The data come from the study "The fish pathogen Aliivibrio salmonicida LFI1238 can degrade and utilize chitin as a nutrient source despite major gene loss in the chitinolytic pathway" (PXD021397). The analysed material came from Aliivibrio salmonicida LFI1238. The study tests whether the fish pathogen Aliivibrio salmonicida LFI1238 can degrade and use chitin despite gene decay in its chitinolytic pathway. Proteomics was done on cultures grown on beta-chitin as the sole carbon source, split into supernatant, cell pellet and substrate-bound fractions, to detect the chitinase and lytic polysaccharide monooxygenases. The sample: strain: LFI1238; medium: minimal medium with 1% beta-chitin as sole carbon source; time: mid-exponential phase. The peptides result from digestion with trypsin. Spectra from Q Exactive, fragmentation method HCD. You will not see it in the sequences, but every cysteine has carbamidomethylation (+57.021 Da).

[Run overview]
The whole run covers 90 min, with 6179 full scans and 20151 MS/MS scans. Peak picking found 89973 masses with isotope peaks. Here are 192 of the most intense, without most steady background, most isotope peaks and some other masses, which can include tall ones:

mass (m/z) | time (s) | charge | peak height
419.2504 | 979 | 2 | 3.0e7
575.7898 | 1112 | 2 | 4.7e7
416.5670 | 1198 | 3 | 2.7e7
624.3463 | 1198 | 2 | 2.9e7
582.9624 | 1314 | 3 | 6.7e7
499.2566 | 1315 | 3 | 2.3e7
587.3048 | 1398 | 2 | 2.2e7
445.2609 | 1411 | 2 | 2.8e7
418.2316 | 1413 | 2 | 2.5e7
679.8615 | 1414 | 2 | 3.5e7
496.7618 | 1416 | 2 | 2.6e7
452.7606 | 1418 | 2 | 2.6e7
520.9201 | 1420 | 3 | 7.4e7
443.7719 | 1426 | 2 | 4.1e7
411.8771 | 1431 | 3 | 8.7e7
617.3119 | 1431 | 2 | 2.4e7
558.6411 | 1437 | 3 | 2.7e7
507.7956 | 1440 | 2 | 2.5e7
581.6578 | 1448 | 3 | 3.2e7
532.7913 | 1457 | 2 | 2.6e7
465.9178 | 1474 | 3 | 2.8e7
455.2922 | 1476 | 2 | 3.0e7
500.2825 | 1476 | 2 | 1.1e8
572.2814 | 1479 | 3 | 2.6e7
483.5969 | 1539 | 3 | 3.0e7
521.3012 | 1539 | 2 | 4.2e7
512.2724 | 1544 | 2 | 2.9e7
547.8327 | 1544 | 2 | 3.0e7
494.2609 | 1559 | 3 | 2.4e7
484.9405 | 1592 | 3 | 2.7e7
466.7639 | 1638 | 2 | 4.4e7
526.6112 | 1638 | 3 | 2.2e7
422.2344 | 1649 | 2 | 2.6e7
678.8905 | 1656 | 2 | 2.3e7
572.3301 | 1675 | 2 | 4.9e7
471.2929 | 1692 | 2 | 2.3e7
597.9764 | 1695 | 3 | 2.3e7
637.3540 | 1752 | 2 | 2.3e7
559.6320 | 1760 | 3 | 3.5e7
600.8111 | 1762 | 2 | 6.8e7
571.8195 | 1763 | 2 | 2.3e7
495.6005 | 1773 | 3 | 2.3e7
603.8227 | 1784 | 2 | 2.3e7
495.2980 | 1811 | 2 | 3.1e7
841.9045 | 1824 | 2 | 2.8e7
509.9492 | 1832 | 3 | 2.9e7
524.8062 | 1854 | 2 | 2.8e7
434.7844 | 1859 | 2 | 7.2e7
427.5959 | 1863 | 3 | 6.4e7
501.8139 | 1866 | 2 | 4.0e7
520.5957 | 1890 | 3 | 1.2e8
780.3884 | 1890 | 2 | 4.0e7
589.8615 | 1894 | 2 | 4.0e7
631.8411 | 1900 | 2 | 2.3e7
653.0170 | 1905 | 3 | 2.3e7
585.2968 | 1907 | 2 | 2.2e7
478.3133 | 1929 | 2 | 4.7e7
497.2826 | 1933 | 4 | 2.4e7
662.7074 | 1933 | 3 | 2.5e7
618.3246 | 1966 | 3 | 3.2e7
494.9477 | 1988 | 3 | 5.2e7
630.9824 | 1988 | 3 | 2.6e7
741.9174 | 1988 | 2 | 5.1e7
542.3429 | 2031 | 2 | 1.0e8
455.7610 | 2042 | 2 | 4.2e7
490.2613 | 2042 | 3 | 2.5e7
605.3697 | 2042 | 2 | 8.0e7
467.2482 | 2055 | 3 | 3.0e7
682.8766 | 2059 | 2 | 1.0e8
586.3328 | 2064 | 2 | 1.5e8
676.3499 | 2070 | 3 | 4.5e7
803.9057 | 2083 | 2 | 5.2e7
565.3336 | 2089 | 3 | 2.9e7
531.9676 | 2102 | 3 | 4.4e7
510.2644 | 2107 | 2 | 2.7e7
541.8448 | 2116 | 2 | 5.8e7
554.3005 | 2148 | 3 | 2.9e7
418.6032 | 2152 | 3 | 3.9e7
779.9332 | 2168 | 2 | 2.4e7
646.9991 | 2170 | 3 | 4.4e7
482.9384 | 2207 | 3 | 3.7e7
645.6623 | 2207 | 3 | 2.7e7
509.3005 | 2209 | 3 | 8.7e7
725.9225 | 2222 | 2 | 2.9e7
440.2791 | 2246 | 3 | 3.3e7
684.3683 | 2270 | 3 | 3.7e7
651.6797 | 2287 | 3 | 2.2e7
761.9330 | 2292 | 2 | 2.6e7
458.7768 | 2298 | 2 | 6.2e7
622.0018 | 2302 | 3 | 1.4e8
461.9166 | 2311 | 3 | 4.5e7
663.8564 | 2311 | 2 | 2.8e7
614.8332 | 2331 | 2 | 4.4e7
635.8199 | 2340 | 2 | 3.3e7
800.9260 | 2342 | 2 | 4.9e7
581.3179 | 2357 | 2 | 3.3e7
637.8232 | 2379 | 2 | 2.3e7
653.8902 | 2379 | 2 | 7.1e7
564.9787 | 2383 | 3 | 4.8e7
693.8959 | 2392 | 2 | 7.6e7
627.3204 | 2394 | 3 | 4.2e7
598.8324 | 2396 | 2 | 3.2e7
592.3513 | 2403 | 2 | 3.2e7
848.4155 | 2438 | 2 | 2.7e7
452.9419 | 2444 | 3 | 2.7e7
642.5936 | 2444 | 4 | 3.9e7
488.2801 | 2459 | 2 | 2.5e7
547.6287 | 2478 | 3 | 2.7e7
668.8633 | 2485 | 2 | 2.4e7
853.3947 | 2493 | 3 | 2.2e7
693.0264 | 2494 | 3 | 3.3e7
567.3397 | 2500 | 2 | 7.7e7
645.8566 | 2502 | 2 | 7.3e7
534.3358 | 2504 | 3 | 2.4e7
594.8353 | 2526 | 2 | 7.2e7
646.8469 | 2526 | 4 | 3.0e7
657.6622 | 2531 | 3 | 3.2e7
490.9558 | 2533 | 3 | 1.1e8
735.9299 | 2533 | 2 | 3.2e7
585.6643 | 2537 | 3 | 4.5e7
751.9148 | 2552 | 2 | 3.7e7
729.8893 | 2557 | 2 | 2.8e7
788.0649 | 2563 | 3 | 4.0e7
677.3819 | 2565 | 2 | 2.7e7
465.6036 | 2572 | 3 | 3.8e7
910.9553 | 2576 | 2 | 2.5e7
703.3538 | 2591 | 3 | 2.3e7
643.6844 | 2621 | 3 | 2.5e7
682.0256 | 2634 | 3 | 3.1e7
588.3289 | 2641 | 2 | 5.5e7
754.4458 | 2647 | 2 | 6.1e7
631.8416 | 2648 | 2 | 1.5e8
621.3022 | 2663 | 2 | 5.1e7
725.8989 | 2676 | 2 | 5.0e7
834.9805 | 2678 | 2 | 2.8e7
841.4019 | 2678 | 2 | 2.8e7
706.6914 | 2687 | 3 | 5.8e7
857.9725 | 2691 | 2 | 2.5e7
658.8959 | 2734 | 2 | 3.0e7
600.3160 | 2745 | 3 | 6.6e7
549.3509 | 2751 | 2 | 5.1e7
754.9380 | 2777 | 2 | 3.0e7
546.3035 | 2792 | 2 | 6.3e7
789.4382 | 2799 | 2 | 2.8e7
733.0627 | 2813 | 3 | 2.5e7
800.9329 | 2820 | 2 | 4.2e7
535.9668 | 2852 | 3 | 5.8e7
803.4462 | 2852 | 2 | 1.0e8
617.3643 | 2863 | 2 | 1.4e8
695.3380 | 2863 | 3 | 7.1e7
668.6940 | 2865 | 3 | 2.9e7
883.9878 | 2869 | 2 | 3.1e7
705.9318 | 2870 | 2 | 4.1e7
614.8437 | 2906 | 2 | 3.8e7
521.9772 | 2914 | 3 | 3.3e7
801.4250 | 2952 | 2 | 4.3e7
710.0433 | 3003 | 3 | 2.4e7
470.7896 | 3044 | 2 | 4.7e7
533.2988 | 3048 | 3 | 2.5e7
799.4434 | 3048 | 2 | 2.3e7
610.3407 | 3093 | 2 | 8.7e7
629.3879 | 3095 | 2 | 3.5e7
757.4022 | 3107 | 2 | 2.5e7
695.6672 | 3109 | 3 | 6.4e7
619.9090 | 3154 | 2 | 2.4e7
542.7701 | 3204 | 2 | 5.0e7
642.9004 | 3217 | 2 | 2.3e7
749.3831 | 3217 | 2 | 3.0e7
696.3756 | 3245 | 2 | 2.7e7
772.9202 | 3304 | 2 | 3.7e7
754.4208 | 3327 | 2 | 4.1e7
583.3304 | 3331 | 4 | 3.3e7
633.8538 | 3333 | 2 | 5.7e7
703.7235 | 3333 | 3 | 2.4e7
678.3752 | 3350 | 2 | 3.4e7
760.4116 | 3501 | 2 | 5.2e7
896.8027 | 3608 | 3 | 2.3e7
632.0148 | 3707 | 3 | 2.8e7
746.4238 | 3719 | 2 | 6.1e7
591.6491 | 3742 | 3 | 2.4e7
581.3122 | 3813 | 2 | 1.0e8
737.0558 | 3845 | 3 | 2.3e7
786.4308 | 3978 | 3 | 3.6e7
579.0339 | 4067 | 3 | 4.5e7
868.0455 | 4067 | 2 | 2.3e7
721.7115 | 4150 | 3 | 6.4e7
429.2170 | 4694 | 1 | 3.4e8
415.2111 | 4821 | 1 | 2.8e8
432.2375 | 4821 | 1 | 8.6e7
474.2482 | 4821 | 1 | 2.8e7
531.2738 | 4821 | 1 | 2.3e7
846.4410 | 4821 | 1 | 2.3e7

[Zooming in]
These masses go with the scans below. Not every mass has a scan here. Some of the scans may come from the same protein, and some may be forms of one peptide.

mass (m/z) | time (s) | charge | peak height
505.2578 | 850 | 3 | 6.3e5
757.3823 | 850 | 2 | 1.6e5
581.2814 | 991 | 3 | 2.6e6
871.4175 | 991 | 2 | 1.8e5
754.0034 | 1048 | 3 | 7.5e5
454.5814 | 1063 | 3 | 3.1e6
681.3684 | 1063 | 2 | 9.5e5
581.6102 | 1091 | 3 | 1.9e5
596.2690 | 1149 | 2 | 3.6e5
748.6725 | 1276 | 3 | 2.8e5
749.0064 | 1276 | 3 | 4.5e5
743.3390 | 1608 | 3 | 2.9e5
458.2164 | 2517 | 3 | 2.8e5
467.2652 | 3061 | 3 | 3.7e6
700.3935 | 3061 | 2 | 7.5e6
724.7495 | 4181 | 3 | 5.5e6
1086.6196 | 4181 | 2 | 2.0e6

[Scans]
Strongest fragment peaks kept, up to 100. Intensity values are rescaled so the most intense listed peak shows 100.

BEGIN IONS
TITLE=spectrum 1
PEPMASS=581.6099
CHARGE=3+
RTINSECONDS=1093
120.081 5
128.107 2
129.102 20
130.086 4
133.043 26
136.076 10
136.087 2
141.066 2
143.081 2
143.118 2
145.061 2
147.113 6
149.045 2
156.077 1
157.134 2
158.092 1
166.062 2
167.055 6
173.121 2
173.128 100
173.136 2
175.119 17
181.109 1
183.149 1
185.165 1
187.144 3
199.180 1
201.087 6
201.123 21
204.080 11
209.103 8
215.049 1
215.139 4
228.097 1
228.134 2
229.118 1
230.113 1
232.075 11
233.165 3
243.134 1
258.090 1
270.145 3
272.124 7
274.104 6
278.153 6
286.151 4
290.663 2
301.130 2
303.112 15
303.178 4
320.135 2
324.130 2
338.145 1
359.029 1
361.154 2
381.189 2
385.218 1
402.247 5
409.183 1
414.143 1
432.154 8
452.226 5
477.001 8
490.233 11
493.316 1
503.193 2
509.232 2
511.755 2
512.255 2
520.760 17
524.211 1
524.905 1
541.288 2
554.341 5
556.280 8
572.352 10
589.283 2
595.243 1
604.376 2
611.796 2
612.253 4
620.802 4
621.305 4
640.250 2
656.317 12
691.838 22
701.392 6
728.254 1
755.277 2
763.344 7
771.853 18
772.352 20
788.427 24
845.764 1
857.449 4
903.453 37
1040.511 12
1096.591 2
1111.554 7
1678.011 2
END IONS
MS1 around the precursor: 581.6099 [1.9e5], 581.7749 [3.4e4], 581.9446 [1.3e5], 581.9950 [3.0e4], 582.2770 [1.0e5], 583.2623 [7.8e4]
Fragment matches:
133.04 immonium C(cam)
143.08 int. AA
158.09 y1-NH3
173.13 a2
175.12 y1
181.11 int. AH-CO
201.09 int. AE
201.12 b2
204.08 int. CA-CO
209.10 int. AH
228.13 int. VQ
232.08 int. CA
272.12 int. AAE
274.10 int. SEG
286.15 y2-NH3
303.11 int. CAA
303.18 y2
320.14 int. EAH-H2O
324.13 int. AHN(+0.98)
338.15 int. EAH
361.15 b3
385.22 y3-NH3
402.25 y3
409.18 int. AEAH
432.15 int. CAAE
452.23 y8 2+
511.76 y9-H2O 2+
512.26 y9-H2O 2+ M+1
520.76 y9 2+
556.28 y10 2+
572.35 y5
611.80 y11-H2O 2+
620.80 y11 2+
621.31 y11 2+ M+1
656.32 y12 2+
691.84 y13 2+
701.39 y6
763.34 y14-NH3 2+
771.85 y14 2+
772.35 y14 2+ M+1
788.43 y7
903.45 y8
1040.51 y9
1111.55 y10
Match: SLCAAEAHN(+0.98)SEGLVQR (confidence 99%)
Protein: Delta-aminolevulinic acid dehydratase (hemB, B6EHB2)

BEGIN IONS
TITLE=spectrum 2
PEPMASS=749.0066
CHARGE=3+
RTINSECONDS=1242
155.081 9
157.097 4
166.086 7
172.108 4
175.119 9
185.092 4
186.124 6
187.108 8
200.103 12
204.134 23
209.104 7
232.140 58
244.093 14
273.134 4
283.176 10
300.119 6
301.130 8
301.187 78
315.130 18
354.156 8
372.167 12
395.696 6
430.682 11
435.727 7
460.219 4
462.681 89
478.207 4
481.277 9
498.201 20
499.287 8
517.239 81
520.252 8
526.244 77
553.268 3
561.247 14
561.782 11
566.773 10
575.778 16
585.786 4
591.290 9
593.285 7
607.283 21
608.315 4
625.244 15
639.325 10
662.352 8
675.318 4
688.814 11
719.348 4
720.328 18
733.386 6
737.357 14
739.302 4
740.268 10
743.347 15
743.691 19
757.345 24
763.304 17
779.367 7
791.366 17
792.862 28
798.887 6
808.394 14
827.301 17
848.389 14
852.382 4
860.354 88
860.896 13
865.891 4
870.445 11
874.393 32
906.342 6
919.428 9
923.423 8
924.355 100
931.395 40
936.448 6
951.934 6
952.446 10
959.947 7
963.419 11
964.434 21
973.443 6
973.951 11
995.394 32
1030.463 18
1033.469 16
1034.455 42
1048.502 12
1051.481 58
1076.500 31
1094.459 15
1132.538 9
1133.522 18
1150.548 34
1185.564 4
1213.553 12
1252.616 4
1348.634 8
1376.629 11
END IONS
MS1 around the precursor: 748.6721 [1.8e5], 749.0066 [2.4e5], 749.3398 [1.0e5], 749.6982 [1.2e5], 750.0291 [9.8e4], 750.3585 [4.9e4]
Fragment matches:
157.10 int. PS-CO
172.11 a2
175.12 y1
185.09 int. PS
200.10 b2
209.10 int. HA
232.14 y2
244.09 int. GAD
300.12 int. PSD
315.13 int. AGAD
395.70 b8-H2O 2+
430.68 y8-CH4SO 2+
460.22 b10-NH3 2+
462.68 y8 2+
478.21 y4
498.20 y9 2+
517.24 b11-H2O 2+
520.25 b5-NH3
526.24 b11 2+
561.25 y5-CH4SO
566.77 b12-H2O 2+
575.78 b12 2+
591.29 b6-NH3
608.32 b6
625.24 y5
719.35 b7-H2O
720.33 b7-NH3
737.36 b7
740.27 y6
763.30 y7-CH4SO
791.37 b8-NH3
808.39 b8
827.30 y7
848.39 b9-NH3
860.35 y8-CH4SO
906.34 y8-H2O
919.43 b10-NH3
924.36 y8
931.40 y9-CH4SO
936.45 b10
995.39 y9
1030.46 y10-CH4SO
1033.47 b11-H2O
1034.46 b11-NH3
1051.48 b11
1094.46 y10
1132.54 b12-H2O
1133.52 b12-NH3
1150.55 b12
Match: QALSHAEAGADVVAPSDM(+15.99)MDGR selected as M+1 (confidence 85%); alternatively QALSHAEAGADVVAPSDMM(+15.99)DGR selected as M+1 (confidence 10%)
Protein: Delta-aminolevulinic acid dehydratase (hemB, B6EHB2)

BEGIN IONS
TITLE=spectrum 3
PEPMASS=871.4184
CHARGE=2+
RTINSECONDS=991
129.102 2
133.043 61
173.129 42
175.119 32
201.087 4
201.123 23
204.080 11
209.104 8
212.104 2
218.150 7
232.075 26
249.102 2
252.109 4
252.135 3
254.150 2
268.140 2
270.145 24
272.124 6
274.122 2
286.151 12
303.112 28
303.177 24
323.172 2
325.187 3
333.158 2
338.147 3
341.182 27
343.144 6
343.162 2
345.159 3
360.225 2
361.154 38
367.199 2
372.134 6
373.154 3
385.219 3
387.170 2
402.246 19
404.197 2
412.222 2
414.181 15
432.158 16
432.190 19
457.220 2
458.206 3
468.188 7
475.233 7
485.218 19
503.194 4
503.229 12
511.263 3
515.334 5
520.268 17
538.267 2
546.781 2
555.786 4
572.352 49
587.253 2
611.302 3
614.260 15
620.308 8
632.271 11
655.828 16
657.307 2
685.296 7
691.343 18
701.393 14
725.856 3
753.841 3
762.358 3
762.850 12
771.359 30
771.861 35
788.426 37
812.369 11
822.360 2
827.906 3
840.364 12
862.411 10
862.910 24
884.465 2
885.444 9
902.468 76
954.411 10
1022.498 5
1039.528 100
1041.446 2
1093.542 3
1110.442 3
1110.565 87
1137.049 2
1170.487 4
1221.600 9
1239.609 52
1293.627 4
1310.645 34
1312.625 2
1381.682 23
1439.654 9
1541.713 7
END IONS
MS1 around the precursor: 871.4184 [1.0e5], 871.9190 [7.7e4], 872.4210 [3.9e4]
Against scan 1, the neutral mass is about 0.99 Da lighter. Shared peaks include that scan's b2, b3, y1, y2, y3, y5, y6 and y7. Shifted by that mass, divided by the ion's charge: that scan's y8 to 902.47, y9 to 1039.53, y9 2+ to 520.27, y10 to 1110.57, y10 2+ to 555.79.
Fragment matches:
133.04 immonium C(cam)
173.13 a2
175.12 y1
201.09 int. AE
201.12 b2
204.08 int. CA-CO
209.10 int. AH
232.08 int. CA
252.11 int. HN
272.12 int. AAE
274.12 int. LC
286.15 y2-NH3
303.11 int. CAA
303.18 y2
333.16 a3
338.15 int. EAH
343.14 b3-H2O
343.16 int. AAEA
345.16 int. LCA
361.15 b3
385.22 y3-NH3
402.25 y3
404.20 a4
414.18 b4-H2O
432.16 int. CAAE
432.19 b4
475.23 a5
485.22 b5-H2O
503.23 b5
511.26 y9-H2O 2+
515.33 y4
520.27 y9 2+
546.78 y10-H2O 2+
555.79 y10 2+
572.35 y5
611.30 y11-H2O 2+
614.26 b12 2+
620.31 y11 2+
632.27 b6
655.83 y12 2+
685.30 b7-H2O
691.34 y13 2+
701.39 y6
762.36 y14-H2O 2+
762.85 y14-NH3 2+
771.36 y14 2+
771.86 y14 2+ M+1
788.43 y7
812.37 a8
822.36 b8-H2O
827.91 y15 2+
840.36 b8
862.41 parent-H2O 2+
862.91 parent-NH3 2+
884.47 y8-H2O
885.44 y8-NH3
902.47 y8
954.41 b9
1022.50 y9-NH3
1039.53 y9
1041.45 b10
1093.54 y10-NH3
1110.57 y10
1170.49 b11
1221.60 y11-H2O
1239.61 y11
1293.63 y12-NH3
1310.65 y12
1381.68 y13
1439.65 b14
1541.71 y14
Match: SLCAAEAHNSEGLVQR (confidence 99%)
Protein: Delta-aminolevulinic acid dehydratase (hemB, B6EHB2)

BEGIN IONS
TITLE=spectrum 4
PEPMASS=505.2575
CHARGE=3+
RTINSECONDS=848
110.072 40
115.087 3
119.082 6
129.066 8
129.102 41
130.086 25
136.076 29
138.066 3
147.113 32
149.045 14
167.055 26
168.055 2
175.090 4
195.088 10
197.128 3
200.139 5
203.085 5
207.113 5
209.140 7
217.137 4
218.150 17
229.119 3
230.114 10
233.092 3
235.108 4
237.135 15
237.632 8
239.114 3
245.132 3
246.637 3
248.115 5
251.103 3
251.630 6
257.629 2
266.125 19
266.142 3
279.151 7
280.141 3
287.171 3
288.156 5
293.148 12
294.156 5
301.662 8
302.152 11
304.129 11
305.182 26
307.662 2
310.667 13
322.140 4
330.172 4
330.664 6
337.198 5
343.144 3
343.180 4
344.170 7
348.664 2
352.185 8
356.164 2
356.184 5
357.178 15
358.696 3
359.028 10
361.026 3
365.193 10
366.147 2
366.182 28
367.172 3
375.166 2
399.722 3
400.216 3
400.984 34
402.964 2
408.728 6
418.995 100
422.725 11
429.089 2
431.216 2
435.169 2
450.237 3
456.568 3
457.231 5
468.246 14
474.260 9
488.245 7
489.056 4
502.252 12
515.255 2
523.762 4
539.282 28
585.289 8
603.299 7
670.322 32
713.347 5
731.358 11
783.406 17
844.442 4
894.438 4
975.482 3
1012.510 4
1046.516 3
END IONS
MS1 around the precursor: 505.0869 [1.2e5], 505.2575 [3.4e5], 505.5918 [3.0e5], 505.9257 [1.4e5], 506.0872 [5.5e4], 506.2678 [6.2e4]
Fragment matches:
110.07 immonium H
129.07 b2
129.10 y1-H2O
130.09 y1-NH3
136.08 immonium Y
147.11 y1
175.09 int. MA-CO
195.09 int. GH
200.14 y2-H2O
203.09 int. MA
207.11 int. AY-CO
209.14 int. HV-CO
217.14 int. IM-CO
218.15 y2
230.11 int. TQ
233.09 int. YS-H2O
235.11 int. AY
237.14 int. HV
239.11 int. HT
245.13 int. IM
248.12 b3-H2O
251.10 int. YS
251.63 b5 2+
266.13 b3
287.17 y3-H2O
288.16 y3-NH3
293.15 b6-H2O 2+
294.16 int. GHV
302.15 b6 2+
304.13 int. AYS-H2O
305.18 y3
322.14 int. AYS
337.20 a4
357.18 b7-H2O 2+
365.19 b4
366.15 int. MAY
366.18 b7 2+
367.17 int. HTQ
422.73 b8 2+
431.22 int. GHVH
450.24 y4-H2O
468.25 y4
474.26 a5
488.25 b9 2+
502.25 b5
515.26 b10-NH3 2+
523.76 b10 2+
539.28 y5
585.29 b6-H2O
603.30 b6
670.32 y6
713.35 b7-H2O
731.36 b7
783.41 y7
844.44 b8
894.44 y8-NH3
975.48 b9
1012.51 y9
1046.52 b10
Match: AGHVHTQIMAYSAK (confidence 99%)
Protein: Delta-aminolevulinic acid dehydratase (hemB, B6EHB2)

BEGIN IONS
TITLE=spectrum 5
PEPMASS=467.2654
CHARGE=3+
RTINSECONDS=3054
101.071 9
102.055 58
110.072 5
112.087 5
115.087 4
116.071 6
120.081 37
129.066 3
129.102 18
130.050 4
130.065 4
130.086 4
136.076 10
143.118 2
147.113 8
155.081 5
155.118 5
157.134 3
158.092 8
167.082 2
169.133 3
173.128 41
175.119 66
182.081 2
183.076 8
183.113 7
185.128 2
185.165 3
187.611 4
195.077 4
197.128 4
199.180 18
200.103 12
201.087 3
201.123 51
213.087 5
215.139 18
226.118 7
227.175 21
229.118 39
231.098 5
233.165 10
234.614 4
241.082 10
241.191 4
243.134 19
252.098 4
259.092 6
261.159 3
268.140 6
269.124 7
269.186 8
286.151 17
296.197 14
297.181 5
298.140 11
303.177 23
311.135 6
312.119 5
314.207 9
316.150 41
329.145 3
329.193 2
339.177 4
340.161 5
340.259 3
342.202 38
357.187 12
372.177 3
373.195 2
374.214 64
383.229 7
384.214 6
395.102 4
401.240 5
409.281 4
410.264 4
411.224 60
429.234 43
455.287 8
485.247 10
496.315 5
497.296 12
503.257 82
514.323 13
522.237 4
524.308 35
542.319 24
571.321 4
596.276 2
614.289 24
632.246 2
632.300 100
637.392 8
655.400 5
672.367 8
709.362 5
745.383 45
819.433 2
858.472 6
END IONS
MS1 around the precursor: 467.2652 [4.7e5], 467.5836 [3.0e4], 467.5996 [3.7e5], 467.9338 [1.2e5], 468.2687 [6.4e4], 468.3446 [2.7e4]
Fragment matches:
101.07 immonium Q
102.06 immonium E
112.09 immonium R-NH3
158.09 y1-NH3
173.13 a2
175.12 y1
183.08 int. EA-H2O
183.11 b2-H2O
187.61 y3 2+
199.18 int. LL-CO
200.10 int. AQ
201.09 int. EA
201.12 b2
215.14 int. LE-CO
227.18 int. LL
229.12 int. ID
231.10 int. EE-CO
241.08 int. EE-H2O
243.13 int. LE
259.09 int. EE
286.15 y2-NH3
296.20 b3-H2O
298.14 int. SID-H2O
303.18 y2
311.14 int. EAQ-H2O
314.21 b3
316.15 int. SID
329.15 int. EAQ
340.26 int. LLL
342.20 int. IDL
357.19 y3-NH3
372.18 int. LEE
373.20 y6 2+
374.21 y3
401.24 a4
411.22 b4-H2O
429.23 b4
455.29 int. IDLL
485.25 y4-H2O
503.26 y4
514.32 a5
524.31 b5-H2O
542.32 b5
614.29 y5-H2O
632.30 y5
637.39 b6-H2O
655.40 b6
745.38 y6
858.47 y7
Match: LSIDLLLEEAQR (confidence 99%)
Protein: Delta-aminolevulinic acid dehydratase (hemB, B6EHB2)

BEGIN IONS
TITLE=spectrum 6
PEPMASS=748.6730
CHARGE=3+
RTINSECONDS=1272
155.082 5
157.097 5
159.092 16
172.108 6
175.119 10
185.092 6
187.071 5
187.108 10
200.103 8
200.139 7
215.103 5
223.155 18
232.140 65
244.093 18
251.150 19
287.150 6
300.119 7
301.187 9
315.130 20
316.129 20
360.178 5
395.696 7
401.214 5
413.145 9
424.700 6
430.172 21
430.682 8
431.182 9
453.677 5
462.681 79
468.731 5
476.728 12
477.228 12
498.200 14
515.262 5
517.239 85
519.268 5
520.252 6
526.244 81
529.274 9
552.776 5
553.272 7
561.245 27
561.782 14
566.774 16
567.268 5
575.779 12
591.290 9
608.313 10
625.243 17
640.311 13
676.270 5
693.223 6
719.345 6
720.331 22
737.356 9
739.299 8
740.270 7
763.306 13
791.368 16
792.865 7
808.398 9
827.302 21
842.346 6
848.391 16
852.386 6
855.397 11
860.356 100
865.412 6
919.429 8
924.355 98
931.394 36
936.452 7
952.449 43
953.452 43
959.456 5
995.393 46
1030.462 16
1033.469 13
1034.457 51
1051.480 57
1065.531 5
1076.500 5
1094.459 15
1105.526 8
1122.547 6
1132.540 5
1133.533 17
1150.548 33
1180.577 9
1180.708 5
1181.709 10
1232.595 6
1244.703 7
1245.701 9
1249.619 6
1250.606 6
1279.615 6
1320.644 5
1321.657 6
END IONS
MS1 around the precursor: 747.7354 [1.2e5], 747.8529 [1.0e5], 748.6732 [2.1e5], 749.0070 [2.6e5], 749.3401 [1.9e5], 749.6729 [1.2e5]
Fragment matches:
157.10 int. PS-CO
172.11 a2
175.12 y1
185.09 int. PS
187.07 int. AD
187.11 int. DV-CO
200.10 b2
215.10 int. DV
232.14 y2
244.09 int. GAD
300.12 int. PSD
315.13 int. AGAD
360.18 b7-H2O 2+
395.70 b8-H2O 2+
424.70 b9-NH3 2+
430.68 y8-CH4SO 2+
431.18 y8-CH4SO 2+ M+1
453.68 y8-H2O 2+
462.68 y8 2+
468.73 b10 2+
498.20 y9 2+
517.24 b11-H2O 2+
519.27 b5-H2O
520.25 b5-NH3
526.24 b11 2+
561.25 y5-CH4SO
566.77 b12-H2O 2+
567.27 b12-NH3 2+
575.78 b12 2+
591.29 b6-NH3
608.31 b6
625.24 y5
676.27 y6-CH4SO
693.22 int. PSDMM(+15.99)D
719.35 b7-H2O
720.33 b7-NH3
737.36 b7
740.27 y6
763.31 y7-CH4SO
791.37 b8-NH3
808.40 b8
827.30 y7
848.39 b9-NH3
860.36 y8-CH4SO
865.41 b9
919.43 b10-NH3
924.36 y8
931.39 y9-CH4SO
936.45 b10
995.39 y9
1030.46 y10-CH4SO
1033.47 b11-H2O
1034.46 b11-NH3
1051.48 b11
1094.46 y10
1122.55 a12
1132.54 b12-H2O
1150.55 b12
1232.60 b13-NH3
1249.62 b13
1320.64 b14
1321.66 b14 M+1
Match: QALSHAEAGADVVAPSDMM(+15.99)DGR (confidence 55%); alternatively QALSHAEAGADVVAPSDM(+15.99)MDGR (confidence 45%)
Protein: Delta-aminolevulinic acid dehydratase (hemB, B6EHB2)

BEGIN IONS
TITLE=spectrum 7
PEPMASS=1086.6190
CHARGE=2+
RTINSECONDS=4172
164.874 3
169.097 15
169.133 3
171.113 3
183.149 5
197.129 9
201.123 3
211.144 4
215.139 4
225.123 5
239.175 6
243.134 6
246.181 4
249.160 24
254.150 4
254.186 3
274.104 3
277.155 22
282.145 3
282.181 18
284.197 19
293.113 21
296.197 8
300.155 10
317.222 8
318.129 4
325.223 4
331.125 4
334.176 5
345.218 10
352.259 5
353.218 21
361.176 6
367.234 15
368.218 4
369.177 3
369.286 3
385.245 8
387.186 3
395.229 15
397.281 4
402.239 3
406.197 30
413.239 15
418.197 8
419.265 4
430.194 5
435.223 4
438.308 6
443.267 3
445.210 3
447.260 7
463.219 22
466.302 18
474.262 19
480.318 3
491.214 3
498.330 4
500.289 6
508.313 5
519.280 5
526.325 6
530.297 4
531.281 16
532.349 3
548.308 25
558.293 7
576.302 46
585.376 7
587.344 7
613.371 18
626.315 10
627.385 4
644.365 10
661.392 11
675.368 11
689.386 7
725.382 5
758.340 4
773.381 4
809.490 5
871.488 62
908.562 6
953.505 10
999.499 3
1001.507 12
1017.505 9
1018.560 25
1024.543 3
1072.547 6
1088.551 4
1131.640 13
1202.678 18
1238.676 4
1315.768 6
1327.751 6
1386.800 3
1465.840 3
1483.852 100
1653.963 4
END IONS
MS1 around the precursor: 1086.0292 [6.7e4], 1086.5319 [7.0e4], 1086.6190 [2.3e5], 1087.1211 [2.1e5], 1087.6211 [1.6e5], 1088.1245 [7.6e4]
Fragment matches:
246.18 y2
249.16 a2
277.16 b2
282.15 int. ELG-H2O
282.18 int. IPA
284.20 int. LGI
296.20 int. PVV
300.16 int. ELG
331.13 int. SQD
353.22 int. PAIA
406.20 b3
413.24 int. ELGI
430.19 int. VSQD
443.27 int. FPVV
463.22 int. YELG
466.30 int. PAIAL
519.28 b4
548.31 a5
558.29 b5-H2O
576.30 b5
613.37 int. PAIALF
626.32 int. PVVSQD
661.39 a6
675.37 y6
689.39 b6
871.49 y8
1018.56 y9
1131.64 y10
1202.68 y11
1315.77 y12
1386.80 y13
1465.84 y14-H2O
1483.85 y14
1653.96 y16
Match: LYELGIPAIALFPVVSQDVK (confidence 99%)
Protein: Delta-aminolevulinic acid dehydratase (hemB, B6EHB2)

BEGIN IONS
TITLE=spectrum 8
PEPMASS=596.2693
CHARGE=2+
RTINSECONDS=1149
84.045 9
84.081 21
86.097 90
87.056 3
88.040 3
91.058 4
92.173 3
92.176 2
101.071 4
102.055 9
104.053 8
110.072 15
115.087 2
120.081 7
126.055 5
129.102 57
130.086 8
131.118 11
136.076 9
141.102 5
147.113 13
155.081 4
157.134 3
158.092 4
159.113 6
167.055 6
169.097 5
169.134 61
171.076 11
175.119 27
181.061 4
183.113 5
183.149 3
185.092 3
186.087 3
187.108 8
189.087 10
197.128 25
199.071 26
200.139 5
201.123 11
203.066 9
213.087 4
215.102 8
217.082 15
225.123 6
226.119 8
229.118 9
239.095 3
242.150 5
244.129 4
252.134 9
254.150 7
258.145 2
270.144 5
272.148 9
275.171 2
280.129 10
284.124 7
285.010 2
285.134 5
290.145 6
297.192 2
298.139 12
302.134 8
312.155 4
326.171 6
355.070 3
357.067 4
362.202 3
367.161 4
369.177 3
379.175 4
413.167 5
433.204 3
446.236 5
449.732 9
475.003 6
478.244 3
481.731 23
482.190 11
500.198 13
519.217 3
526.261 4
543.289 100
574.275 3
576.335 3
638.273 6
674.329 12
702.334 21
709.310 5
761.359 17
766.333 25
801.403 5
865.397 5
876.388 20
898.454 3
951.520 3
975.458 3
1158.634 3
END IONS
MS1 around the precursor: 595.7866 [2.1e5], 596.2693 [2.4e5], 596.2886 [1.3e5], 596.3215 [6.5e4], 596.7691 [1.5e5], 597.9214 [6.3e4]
Fragment matches:
84.05 immonium E-H2O
88.04 immonium D
102.06 a1
104.05 immonium M
158.09 y1-NH3
175.12 y1
189.09 a2
199.07 b2-H2O
217.08 b2
254.15 int. PGV
272.15 y5 2+
284.12 int. SVD-H2O
290.15 y2
298.14 b3-H2O
302.13 int. SVD
369.18 int. PGVD
413.17 b4-H2O
446.24 y4
500.20 b5-H2O
526.26 y5-NH3
543.29 y5
674.33 y6
761.36 y7
876.39 y8
975.46 y9
Match: ESVDSMPGVDR (confidence 99%)
Protein: Delta-aminolevulinic acid dehydratase (hemB, B6EHB2)
Likely interfering peptide: IDPVGACVGM(+15.99)R (2+), giving b2 229.12, b3 326.17, y3 379.18, y4 478.24, y5 638.27, y6 709.31, y7 766.33, y8 865.40

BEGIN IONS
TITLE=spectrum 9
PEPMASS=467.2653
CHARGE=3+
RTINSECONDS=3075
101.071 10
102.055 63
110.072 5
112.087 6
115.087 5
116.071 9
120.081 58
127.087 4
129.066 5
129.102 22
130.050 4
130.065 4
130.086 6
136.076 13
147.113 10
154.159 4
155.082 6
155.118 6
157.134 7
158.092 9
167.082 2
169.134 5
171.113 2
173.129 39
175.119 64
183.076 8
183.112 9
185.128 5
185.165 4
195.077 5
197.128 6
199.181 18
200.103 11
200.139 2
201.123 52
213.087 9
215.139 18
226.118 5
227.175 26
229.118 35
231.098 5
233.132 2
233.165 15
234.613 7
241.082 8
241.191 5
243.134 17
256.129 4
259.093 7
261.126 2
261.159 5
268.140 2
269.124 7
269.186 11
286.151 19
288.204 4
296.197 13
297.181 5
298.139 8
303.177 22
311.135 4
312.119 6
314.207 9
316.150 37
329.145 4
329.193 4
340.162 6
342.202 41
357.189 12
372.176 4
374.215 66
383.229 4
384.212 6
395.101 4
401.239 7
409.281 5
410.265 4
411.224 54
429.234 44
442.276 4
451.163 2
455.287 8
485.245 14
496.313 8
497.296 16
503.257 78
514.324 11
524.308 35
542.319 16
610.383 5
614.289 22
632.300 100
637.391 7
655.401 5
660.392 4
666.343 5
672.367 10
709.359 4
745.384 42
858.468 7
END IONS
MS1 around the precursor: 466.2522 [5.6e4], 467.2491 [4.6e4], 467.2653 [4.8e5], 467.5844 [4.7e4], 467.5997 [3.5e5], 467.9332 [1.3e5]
The same precursor as scan 5 and at about the same time. The peaks in common include that scan's b6, y1, y2, y3, y4, y5, y6 and y7.
Fragment matches:
101.07 immonium Q
102.06 immonium E
112.09 immonium R-NH3
158.09 y1-NH3
173.13 a2
175.12 y1
183.11 b2-H2O
199.18 int. LL-CO
200.10 int. AQ
201.12 b2
215.14 int. LE-CO
227.18 int. LL
229.12 int. ID
231.10 int. EE-CO
241.08 int. EE-H2O
243.13 int. LE
259.09 int. EE
286.15 y2-NH3
296.20 b3-H2O
298.14 int. SID-H2O
303.18 y2
311.14 int. EAQ-H2O
314.21 b3
316.15 int. SID
329.15 int. EAQ
342.20 int. IDL
357.19 y3-NH3
372.18 int. LEE
374.22 y3
401.24 a4
411.22 b4-H2O
429.23 b4
455.29 int. IDLL
485.25 y4-H2O
503.26 y4
514.32 a5
524.31 b5-H2O
542.32 b5
614.29 y5-H2O
632.30 y5
637.39 b6-H2O
655.40 b6
745.38 y6
858.47 y7
Match: LSIDLLLEEAQR (confidence 99%)
Protein: Delta-aminolevulinic acid dehydratase (hemB, B6EHB2)

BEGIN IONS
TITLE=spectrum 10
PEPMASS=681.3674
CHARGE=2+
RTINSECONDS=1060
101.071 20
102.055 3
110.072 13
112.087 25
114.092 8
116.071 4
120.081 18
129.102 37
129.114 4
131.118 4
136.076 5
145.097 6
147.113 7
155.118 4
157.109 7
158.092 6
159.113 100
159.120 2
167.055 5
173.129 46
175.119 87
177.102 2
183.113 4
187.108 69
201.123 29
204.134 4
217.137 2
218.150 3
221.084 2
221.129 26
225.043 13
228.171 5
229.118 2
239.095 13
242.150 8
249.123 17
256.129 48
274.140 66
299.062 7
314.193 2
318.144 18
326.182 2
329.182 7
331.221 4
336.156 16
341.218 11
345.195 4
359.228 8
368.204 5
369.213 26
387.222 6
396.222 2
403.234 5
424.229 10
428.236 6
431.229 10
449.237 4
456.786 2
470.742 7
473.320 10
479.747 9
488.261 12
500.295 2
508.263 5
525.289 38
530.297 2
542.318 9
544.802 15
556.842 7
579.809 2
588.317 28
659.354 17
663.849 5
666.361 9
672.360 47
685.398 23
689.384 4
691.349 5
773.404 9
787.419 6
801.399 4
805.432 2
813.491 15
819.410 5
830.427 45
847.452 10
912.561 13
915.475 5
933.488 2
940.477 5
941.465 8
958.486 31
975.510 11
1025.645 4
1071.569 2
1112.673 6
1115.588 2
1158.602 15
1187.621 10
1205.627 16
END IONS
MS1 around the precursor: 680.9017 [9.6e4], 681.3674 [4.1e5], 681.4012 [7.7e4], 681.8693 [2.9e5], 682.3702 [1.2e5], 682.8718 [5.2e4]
Fragment matches:
101.07 immonium Q
112.09 immonium R-NH3
120.08 immonium F
129.11 immonium R
157.11 y1-H2O
158.09 y1-NH3
159.11 a2
173.13 int. SI-CO
175.12 y1
183.11 int. SI-H2O
187.11 b2
201.12 int. SI
242.15 int. IQ
256.13 b3-H2O
274.14 b3
314.19 y2-NH3
329.18 int. SIQ
331.22 y2
359.23 a4
368.20 int. PNR
369.21 b4-H2O
387.22 b4
424.23 y7 2+
428.24 y3-NH3
479.75 y8-NH3 2+
488.26 y8 2+
525.29 y4-NH3
542.32 y4
544.80 y9 2+
579.81 y10-NH3 2+
588.32 y10 2+
672.36 parent-H2O 2+
689.38 y5
773.40 y6-NH3
830.43 y7-NH3
847.45 y7
958.49 y8-NH3
975.51 y8
1071.57 y9-NH3
1158.60 y10-NH3
1187.62 b11
Match: SVSIQGTFPNRR (confidence 99%)
Protein: Delta-aminolevulinic acid dehydratase (hemB, B6EHB2)
Likely interfering peptide: TFSIVKPDAVKR (2+), giving b2 249.12, b3 336.16, b4 449.24, y4 473.32, y6 685.40, y7 813.49, y8 912.56, y9 1025.65, y10 1112.67

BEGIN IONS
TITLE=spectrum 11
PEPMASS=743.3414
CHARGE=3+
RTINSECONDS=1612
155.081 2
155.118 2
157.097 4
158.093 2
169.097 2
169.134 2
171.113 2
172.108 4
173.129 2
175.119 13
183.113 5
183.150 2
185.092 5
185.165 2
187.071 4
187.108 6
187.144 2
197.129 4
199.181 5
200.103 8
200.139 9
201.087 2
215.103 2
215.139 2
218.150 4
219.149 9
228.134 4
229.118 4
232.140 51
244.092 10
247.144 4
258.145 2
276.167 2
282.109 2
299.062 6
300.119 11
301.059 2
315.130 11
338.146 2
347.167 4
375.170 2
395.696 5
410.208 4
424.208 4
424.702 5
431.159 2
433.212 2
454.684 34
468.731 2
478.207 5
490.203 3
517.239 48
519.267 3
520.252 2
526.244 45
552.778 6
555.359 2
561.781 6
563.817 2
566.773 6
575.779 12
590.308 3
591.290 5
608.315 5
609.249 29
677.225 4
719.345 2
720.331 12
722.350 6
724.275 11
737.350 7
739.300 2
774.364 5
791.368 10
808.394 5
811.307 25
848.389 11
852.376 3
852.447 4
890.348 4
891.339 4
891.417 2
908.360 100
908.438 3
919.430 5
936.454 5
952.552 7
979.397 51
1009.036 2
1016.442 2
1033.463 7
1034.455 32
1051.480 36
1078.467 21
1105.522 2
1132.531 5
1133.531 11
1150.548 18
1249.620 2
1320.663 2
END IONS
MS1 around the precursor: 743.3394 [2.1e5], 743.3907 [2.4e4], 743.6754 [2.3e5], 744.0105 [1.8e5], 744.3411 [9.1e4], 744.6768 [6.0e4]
Fragment matches:
157.10 int. PS-CO
158.09 y1-NH3
169.10 int. AP
171.11 int. VA
172.11 a2
175.12 y1
185.09 int. PS
187.07 int. AD
187.11 int. DV-CO
200.10 b2
201.09 int. AE
215.10 int. DV
232.14 y2
244.09 int. GAD
282.11 int. PSD-H2O
300.12 int. PSD
315.13 int. AGAD
338.15 int. HAE
347.17 y3
395.70 b8-H2O 2+
424.21 b9-H2O 2+
424.70 b9-NH3 2+
431.16 int. PSDM
433.21 b9 2+
454.68 y8 2+
468.73 b10 2+
478.21 y4
490.20 y9 2+
517.24 b11-H2O 2+
519.27 b5-H2O
520.25 b5-NH3
526.24 b11 2+
566.77 b12-H2O 2+
575.78 b12 2+
590.31 b6-H2O
591.29 b6-NH3
608.32 b6
609.25 y5
677.23 int. PSDMMD
719.35 b7-H2O
720.33 b7-NH3
724.28 y6
737.35 b7
791.37 b8-NH3
808.39 b8
811.31 y7
848.39 b9-NH3
890.35 y8-H2O
891.34 y8-NH3
908.36 y8
919.43 b10-NH3
936.45 b10
979.40 y9
1033.46 b11-H2O
1034.46 b11-NH3
1051.48 b11
1078.47 y10
1132.53 b12-H2O
1133.53 b12-NH3
1150.55 b12
1249.62 b13
1320.66 b14
Match: QALSHAEAGADVVAPSDMMDGR (confidence 99%)
Protein: Delta-aminolevulinic acid dehydratase (hemB, B6EHB2)

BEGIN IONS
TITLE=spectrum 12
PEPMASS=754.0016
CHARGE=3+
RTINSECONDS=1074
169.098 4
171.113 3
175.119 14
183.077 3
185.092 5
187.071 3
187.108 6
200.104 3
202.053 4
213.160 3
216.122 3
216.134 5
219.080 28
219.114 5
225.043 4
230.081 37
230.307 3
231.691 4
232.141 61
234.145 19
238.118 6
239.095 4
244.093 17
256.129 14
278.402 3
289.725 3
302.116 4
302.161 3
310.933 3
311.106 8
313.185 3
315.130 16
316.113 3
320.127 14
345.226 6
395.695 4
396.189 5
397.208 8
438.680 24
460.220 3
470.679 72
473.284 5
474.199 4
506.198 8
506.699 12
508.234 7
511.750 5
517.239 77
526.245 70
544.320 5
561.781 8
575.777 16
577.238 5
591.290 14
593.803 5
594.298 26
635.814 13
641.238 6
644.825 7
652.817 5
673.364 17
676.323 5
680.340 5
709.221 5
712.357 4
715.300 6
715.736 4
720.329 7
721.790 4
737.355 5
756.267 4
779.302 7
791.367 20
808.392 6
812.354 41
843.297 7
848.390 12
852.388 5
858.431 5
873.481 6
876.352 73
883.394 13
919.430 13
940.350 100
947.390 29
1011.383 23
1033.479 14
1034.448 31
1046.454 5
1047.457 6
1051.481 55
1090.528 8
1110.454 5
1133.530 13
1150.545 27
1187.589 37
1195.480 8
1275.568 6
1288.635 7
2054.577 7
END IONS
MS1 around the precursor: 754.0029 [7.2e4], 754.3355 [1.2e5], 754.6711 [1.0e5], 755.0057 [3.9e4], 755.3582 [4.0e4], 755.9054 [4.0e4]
Against scan 11, the neutral mass is about 31.98 Da heavier. Shared peaks include that scan's b7, b8, b11, b11 2+, b12, b12 2+, y1 and y2. Shifted by that mass, divided by the ion's charge: that scan's y5 to 641.24, y6 to 756.27, y7 to 843.30, y8 to 940.35, y8 2+ to 470.68.
Fragment matches:
169.10 int. AP
171.11 int. VA
175.12 y1
183.08 b2-NH3
185.09 int. PS
187.07 int. AD
200.10 b2
232.14 y2
238.12 int. APS-H2O
239.10 y4-NH3 2+
244.09 int. GAD
256.13 int. APS
313.19 b3
315.13 int. AGAD
395.70 b8-H2O 2+
396.19 b8-NH3 2+
438.68 y8-CH4SO 2+
460.22 b10-NH3 2+
470.68 y8 2+
474.20 y9-CH4SO 2+
506.20 y9 2+
517.24 b11-H2O 2+
526.25 b11 2+
575.78 b12 2+
577.24 y5-CH4SO
591.29 b6-NH3
641.24 y5
709.22 int. PSDM(+15.99)M(+15.99)D
720.33 b7-NH3
737.36 b7
756.27 y6
779.30 y7-CH4SO
791.37 b8-NH3
808.39 b8
843.30 y7
848.39 b9-NH3
876.35 y8-CH4SO
919.43 b10-NH3
940.35 y8
947.39 y9-CH4SO
1011.38 y9
1033.48 b11-H2O
1034.45 b11-NH3
1046.45 y10-CH4SO
1047.46 y10-CH4SO M+1
1051.48 b11
1110.45 y10
1133.53 b12-NH3
1150.55 b12
Match: QALSHAEAGADVVAPSDM(+15.99)M(+15.99)DGR (confidence 99%)
Protein: Delta-aminolevulinic acid dehydratase (hemB, B6EHB2)

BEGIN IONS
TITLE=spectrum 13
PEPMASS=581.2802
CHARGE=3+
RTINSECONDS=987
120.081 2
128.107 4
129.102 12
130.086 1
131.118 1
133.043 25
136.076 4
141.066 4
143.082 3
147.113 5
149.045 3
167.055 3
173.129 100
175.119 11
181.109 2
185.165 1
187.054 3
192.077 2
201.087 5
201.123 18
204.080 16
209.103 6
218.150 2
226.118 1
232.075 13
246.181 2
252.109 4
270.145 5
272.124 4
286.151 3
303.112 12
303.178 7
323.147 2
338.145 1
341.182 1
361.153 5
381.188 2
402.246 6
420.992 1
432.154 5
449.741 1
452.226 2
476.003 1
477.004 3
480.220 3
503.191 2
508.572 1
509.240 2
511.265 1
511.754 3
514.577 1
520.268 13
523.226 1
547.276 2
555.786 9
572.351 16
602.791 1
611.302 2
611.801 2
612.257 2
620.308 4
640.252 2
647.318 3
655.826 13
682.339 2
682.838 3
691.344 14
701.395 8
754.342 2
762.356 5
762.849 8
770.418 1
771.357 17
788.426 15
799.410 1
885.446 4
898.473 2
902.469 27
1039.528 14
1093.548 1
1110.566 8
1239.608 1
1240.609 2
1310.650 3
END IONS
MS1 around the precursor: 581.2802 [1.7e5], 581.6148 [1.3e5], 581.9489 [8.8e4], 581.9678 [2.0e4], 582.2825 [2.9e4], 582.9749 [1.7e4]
Same neutral mass as scan 3, in a different charge state and at about the same time. The peaks in common include that scan's y10, y10 2+, y11, y11 2+, y12, y12 2+, y13 2+ and y14 2+.
Fragment matches:
133.04 immonium C(cam)
143.08 int. AA
173.13 a2
175.12 y1
181.11 int. AH-CO
201.09 int. AE
201.12 b2
204.08 int. CA-CO
209.10 int. AH
232.08 int. CA
252.11 int. HN
272.12 int. AAE
286.15 y2-NH3
303.11 int. CAA
303.18 y2
323.15 int. AHN
338.15 int. EAH
361.15 b3
402.25 y3
432.15 int. CAAE
511.27 y9-H2O 2+
511.75 y9-NH3 2+
514.58 y14 3+
520.27 y9 2+
547.28 y10-NH3 2+
555.79 y10 2+
572.35 y5
611.30 y11-H2O 2+
611.80 y11-H2O 2+ M+1
620.31 y11 2+
647.32 y12-NH3 2+
655.83 y12 2+
682.34 y13-H2O 2+
682.84 y13-H2O 2+ M+1
691.34 y13 2+
701.40 y6
762.36 y14-H2O 2+
762.85 y14-NH3 2+
770.42 y7-H2O
771.36 y14 2+
788.43 y7
885.45 y8-NH3
902.47 y8
1039.53 y9
1093.55 y10-NH3
1110.57 y10
1239.61 y11
1310.65 y12
Match: SLCAAEAHNSEGLVQR (confidence 99%)
Protein: Delta-aminolevulinic acid dehydratase (hemB, B6EHB2)

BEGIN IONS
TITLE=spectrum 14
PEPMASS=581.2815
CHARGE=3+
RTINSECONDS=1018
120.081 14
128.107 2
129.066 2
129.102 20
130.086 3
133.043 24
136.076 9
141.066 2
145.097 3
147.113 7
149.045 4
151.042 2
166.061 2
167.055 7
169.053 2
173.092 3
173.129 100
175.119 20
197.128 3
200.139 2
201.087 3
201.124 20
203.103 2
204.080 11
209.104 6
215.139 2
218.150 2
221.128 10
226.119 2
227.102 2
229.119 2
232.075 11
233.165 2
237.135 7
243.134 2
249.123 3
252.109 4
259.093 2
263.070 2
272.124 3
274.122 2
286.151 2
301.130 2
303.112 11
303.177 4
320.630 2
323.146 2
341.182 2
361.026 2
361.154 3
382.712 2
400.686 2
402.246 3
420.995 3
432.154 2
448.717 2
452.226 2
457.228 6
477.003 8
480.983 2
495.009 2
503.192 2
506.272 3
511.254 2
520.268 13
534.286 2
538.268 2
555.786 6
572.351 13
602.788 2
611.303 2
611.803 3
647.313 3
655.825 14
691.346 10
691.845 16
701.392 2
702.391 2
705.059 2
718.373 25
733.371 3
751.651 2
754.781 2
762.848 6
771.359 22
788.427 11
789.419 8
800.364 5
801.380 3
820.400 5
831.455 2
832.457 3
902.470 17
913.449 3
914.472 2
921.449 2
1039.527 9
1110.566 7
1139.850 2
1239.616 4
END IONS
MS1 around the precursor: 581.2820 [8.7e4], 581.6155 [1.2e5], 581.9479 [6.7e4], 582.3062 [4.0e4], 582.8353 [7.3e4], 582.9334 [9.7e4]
Same neutral mass as scan 3, at another charge and at about the same time. Shared peaks include scan 3's y9, y9 2+, y10, y10 2+, y11, y12 2+, y13 2+ and y14 2+.
Fragment matches:
133.04 immonium C(cam)
173.09 int. AE-CO
173.13 a2
175.12 y1
201.09 int. AE
201.12 b2
204.08 int. CA-CO
209.10 int. AH
232.08 int. CA
252.11 int. HN
272.12 int. AAE
274.12 int. LC
286.15 y2-NH3
303.11 int. CAA
303.18 y2
323.15 int. AHN
361.15 b3
402.25 y3
432.15 int. CAAE
520.27 y9 2+
555.79 y10 2+
572.35 y5
611.30 y11-H2O 2+
611.80 y11-H2O 2+ M+1
647.31 y12-NH3 2+
655.83 y12 2+
691.35 y13 2+
691.85 y13 2+ M+1
701.39 y6
762.85 y14-NH3 2+
771.36 y14 2+
788.43 y7
902.47 y8
1039.53 y9
1110.57 y10
1239.62 y11
Match: SLCAAEAHNSEGLVQR (confidence 99%)
Protein: Delta-aminolevulinic acid dehydratase (hemB, B6EHB2)

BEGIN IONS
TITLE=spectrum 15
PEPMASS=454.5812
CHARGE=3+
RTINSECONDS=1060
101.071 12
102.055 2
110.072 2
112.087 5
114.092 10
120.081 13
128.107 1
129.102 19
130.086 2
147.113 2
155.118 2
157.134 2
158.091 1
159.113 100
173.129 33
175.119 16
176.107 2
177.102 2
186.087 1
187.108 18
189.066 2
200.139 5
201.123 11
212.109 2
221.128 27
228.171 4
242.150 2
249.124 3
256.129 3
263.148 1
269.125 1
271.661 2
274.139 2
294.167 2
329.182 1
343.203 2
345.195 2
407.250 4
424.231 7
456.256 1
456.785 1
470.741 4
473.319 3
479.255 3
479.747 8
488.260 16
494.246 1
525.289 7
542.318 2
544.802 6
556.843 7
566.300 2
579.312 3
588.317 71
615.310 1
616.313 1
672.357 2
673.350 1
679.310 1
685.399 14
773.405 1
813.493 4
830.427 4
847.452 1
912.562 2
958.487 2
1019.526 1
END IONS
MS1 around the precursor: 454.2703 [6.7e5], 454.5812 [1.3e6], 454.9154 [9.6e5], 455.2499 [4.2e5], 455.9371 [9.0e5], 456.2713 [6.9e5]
Same neutral mass as scan 10, in a different charge state and at about the same time. Recurring here: that scan's b3, y1, y4, y7, y7 2+, y8 2+, y9 2+ and y10 2+.
Fragment matches:
101.07 immonium Q
112.09 immonium R-NH3
120.08 immonium F
158.09 y1-NH3
159.11 a2
173.13 int. SI-CO
175.12 y1
186.09 int. QG
187.11 b2
201.12 int. SI
221.13 int. TF-CO
242.15 int. IQ
249.12 int. TF
256.13 b3-H2O
263.15 y4-NH3 2+
271.66 y4 2+
274.14 b3
329.18 int. SIQ
345.20 y5 2+
424.23 y7 2+
479.26 y8-H2O 2+
479.75 y8-NH3 2+
488.26 y8 2+
525.29 y4-NH3
542.32 y4
544.80 y9 2+
579.31 y10-H2O 2+
588.32 y10 2+
672.36 y5-NH3
673.35 b7
773.41 y6-NH3
830.43 y7-NH3
847.45 y7
958.49 y8-NH3
Match: SVSIQGTFPNRR (confidence 99%)
Protein: Delta-aminolevulinic acid dehydratase (hemB, B6EHB2)

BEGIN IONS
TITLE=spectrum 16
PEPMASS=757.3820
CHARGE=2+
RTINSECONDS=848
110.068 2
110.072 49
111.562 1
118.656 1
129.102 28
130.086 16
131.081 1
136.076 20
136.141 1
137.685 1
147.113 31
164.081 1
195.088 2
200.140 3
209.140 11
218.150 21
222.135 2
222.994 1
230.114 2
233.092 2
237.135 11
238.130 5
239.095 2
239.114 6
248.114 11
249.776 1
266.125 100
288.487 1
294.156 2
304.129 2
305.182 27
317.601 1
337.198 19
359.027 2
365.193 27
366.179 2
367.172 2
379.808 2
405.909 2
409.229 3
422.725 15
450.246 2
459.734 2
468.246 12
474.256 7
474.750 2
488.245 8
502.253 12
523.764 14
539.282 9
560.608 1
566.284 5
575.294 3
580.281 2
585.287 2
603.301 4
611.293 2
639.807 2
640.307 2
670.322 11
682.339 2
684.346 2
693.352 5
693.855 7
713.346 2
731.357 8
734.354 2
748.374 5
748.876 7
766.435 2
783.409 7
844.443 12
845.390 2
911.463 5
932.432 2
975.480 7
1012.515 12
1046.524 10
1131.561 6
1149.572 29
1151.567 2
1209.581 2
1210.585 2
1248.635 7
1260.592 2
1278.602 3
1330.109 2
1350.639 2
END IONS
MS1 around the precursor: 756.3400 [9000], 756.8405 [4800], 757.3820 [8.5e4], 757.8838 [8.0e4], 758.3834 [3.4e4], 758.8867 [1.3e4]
Same neutral mass as scan 4, in a different charge state and at about the same time. Recurring here: that scan's y1, y2, y3, y4, y5, y6, y7 and y9.
Fragment matches:
110.07 immonium H
129.10 y1-H2O
130.09 y1-NH3
136.08 immonium Y
147.11 y1
195.09 int. GH
200.14 y2-H2O
209.14 int. HV-CO
218.15 y2
230.11 int. TQ
237.14 int. HV
238.13 a3
239.11 int. HT
248.11 b3-H2O
266.13 b3
294.16 int. GHV
305.18 y3
337.20 a4
365.19 b4
366.18 b7 2+
367.17 int. HTQ
422.73 b8 2+
468.25 y4
474.26 a5
488.25 b9 2+
502.25 b5
523.76 b10 2+
539.28 y5
566.28 y10-H2O 2+
575.29 y10 2+
585.29 b6-H2O
603.30 b6
639.81 b12-H2O 2+
640.31 b12-H2O 2+ M+1
670.32 y6
684.35 y12-H2O 2+
693.35 y12 2+
693.86 y12 2+ M+1
713.35 b7-H2O
731.36 b7
748.37 parent-H2O 2+
748.88 parent-NH3 2+
783.41 y7
844.44 b8
911.46 y8
975.48 b9
1012.52 y9
1046.52 b10
1131.56 y10-H2O
1149.57 y10
1209.58 b11
1210.59 b11 M+1
1248.64 y11
1278.60 b12-H2O
1350.64 b13-NH3
Match: AGHVHTQIMAYSAK (confidence 99%)
Protein: Delta-aminolevulinic acid dehydratase (hemB, B6EHB2)

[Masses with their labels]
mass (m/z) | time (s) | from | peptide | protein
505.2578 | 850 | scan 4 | AGHVHTQIMAYSAK | hemB
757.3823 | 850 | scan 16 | AGHVHTQIMAYSAK | hemB
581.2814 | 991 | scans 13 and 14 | SLCAAEAHNSEGLVQR | hemB
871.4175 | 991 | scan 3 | SLCAAEAHNSEGLVQR | hemB
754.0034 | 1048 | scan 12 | QALSHAEAGADVVAPSDM(+15.99)M(+15.99)DGR | hemB
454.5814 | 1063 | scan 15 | SVSIQGTFPNRR | hemB
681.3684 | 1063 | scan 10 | SVSIQGTFPNRR | hemB
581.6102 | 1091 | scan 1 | SLCAAEAHN(+0.98)SEGLVQR | hemB
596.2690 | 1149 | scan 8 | ESVDSMPGVDR | hemB
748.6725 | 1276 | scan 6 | QALSHAEAGADVVAPSDMM(+15.99)DGR (site uncertain) | hemB
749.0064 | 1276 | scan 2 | QALSHAEAGADVVAPSDM(+15.99)MDGR selected as M+1 (site uncertain) | hemB
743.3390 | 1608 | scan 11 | QALSHAEAGADVVAPSDMMDGR | hemB
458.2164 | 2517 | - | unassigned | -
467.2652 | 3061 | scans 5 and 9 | LSIDLLLEEAQR | hemB
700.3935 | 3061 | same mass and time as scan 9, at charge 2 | LSIDLLLEEAQR | hemB
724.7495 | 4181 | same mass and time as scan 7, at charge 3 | LYELGIPAIALFPVVSQDVK | hemB
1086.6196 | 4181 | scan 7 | LYELGIPAIALFPVVSQDVK | hemB

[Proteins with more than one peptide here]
- Scans 1, 2, 3, 4, 5, 6, 7, 8, 9, 10, 11, 12, 13, 14, 15 and 16: 7 peptides of Delta-aminolevulinic acid dehydratase (hemB, B6EHB2). These scans cover residues 2-13, 51-109, 159-180 and 191-204 of its 338 residues.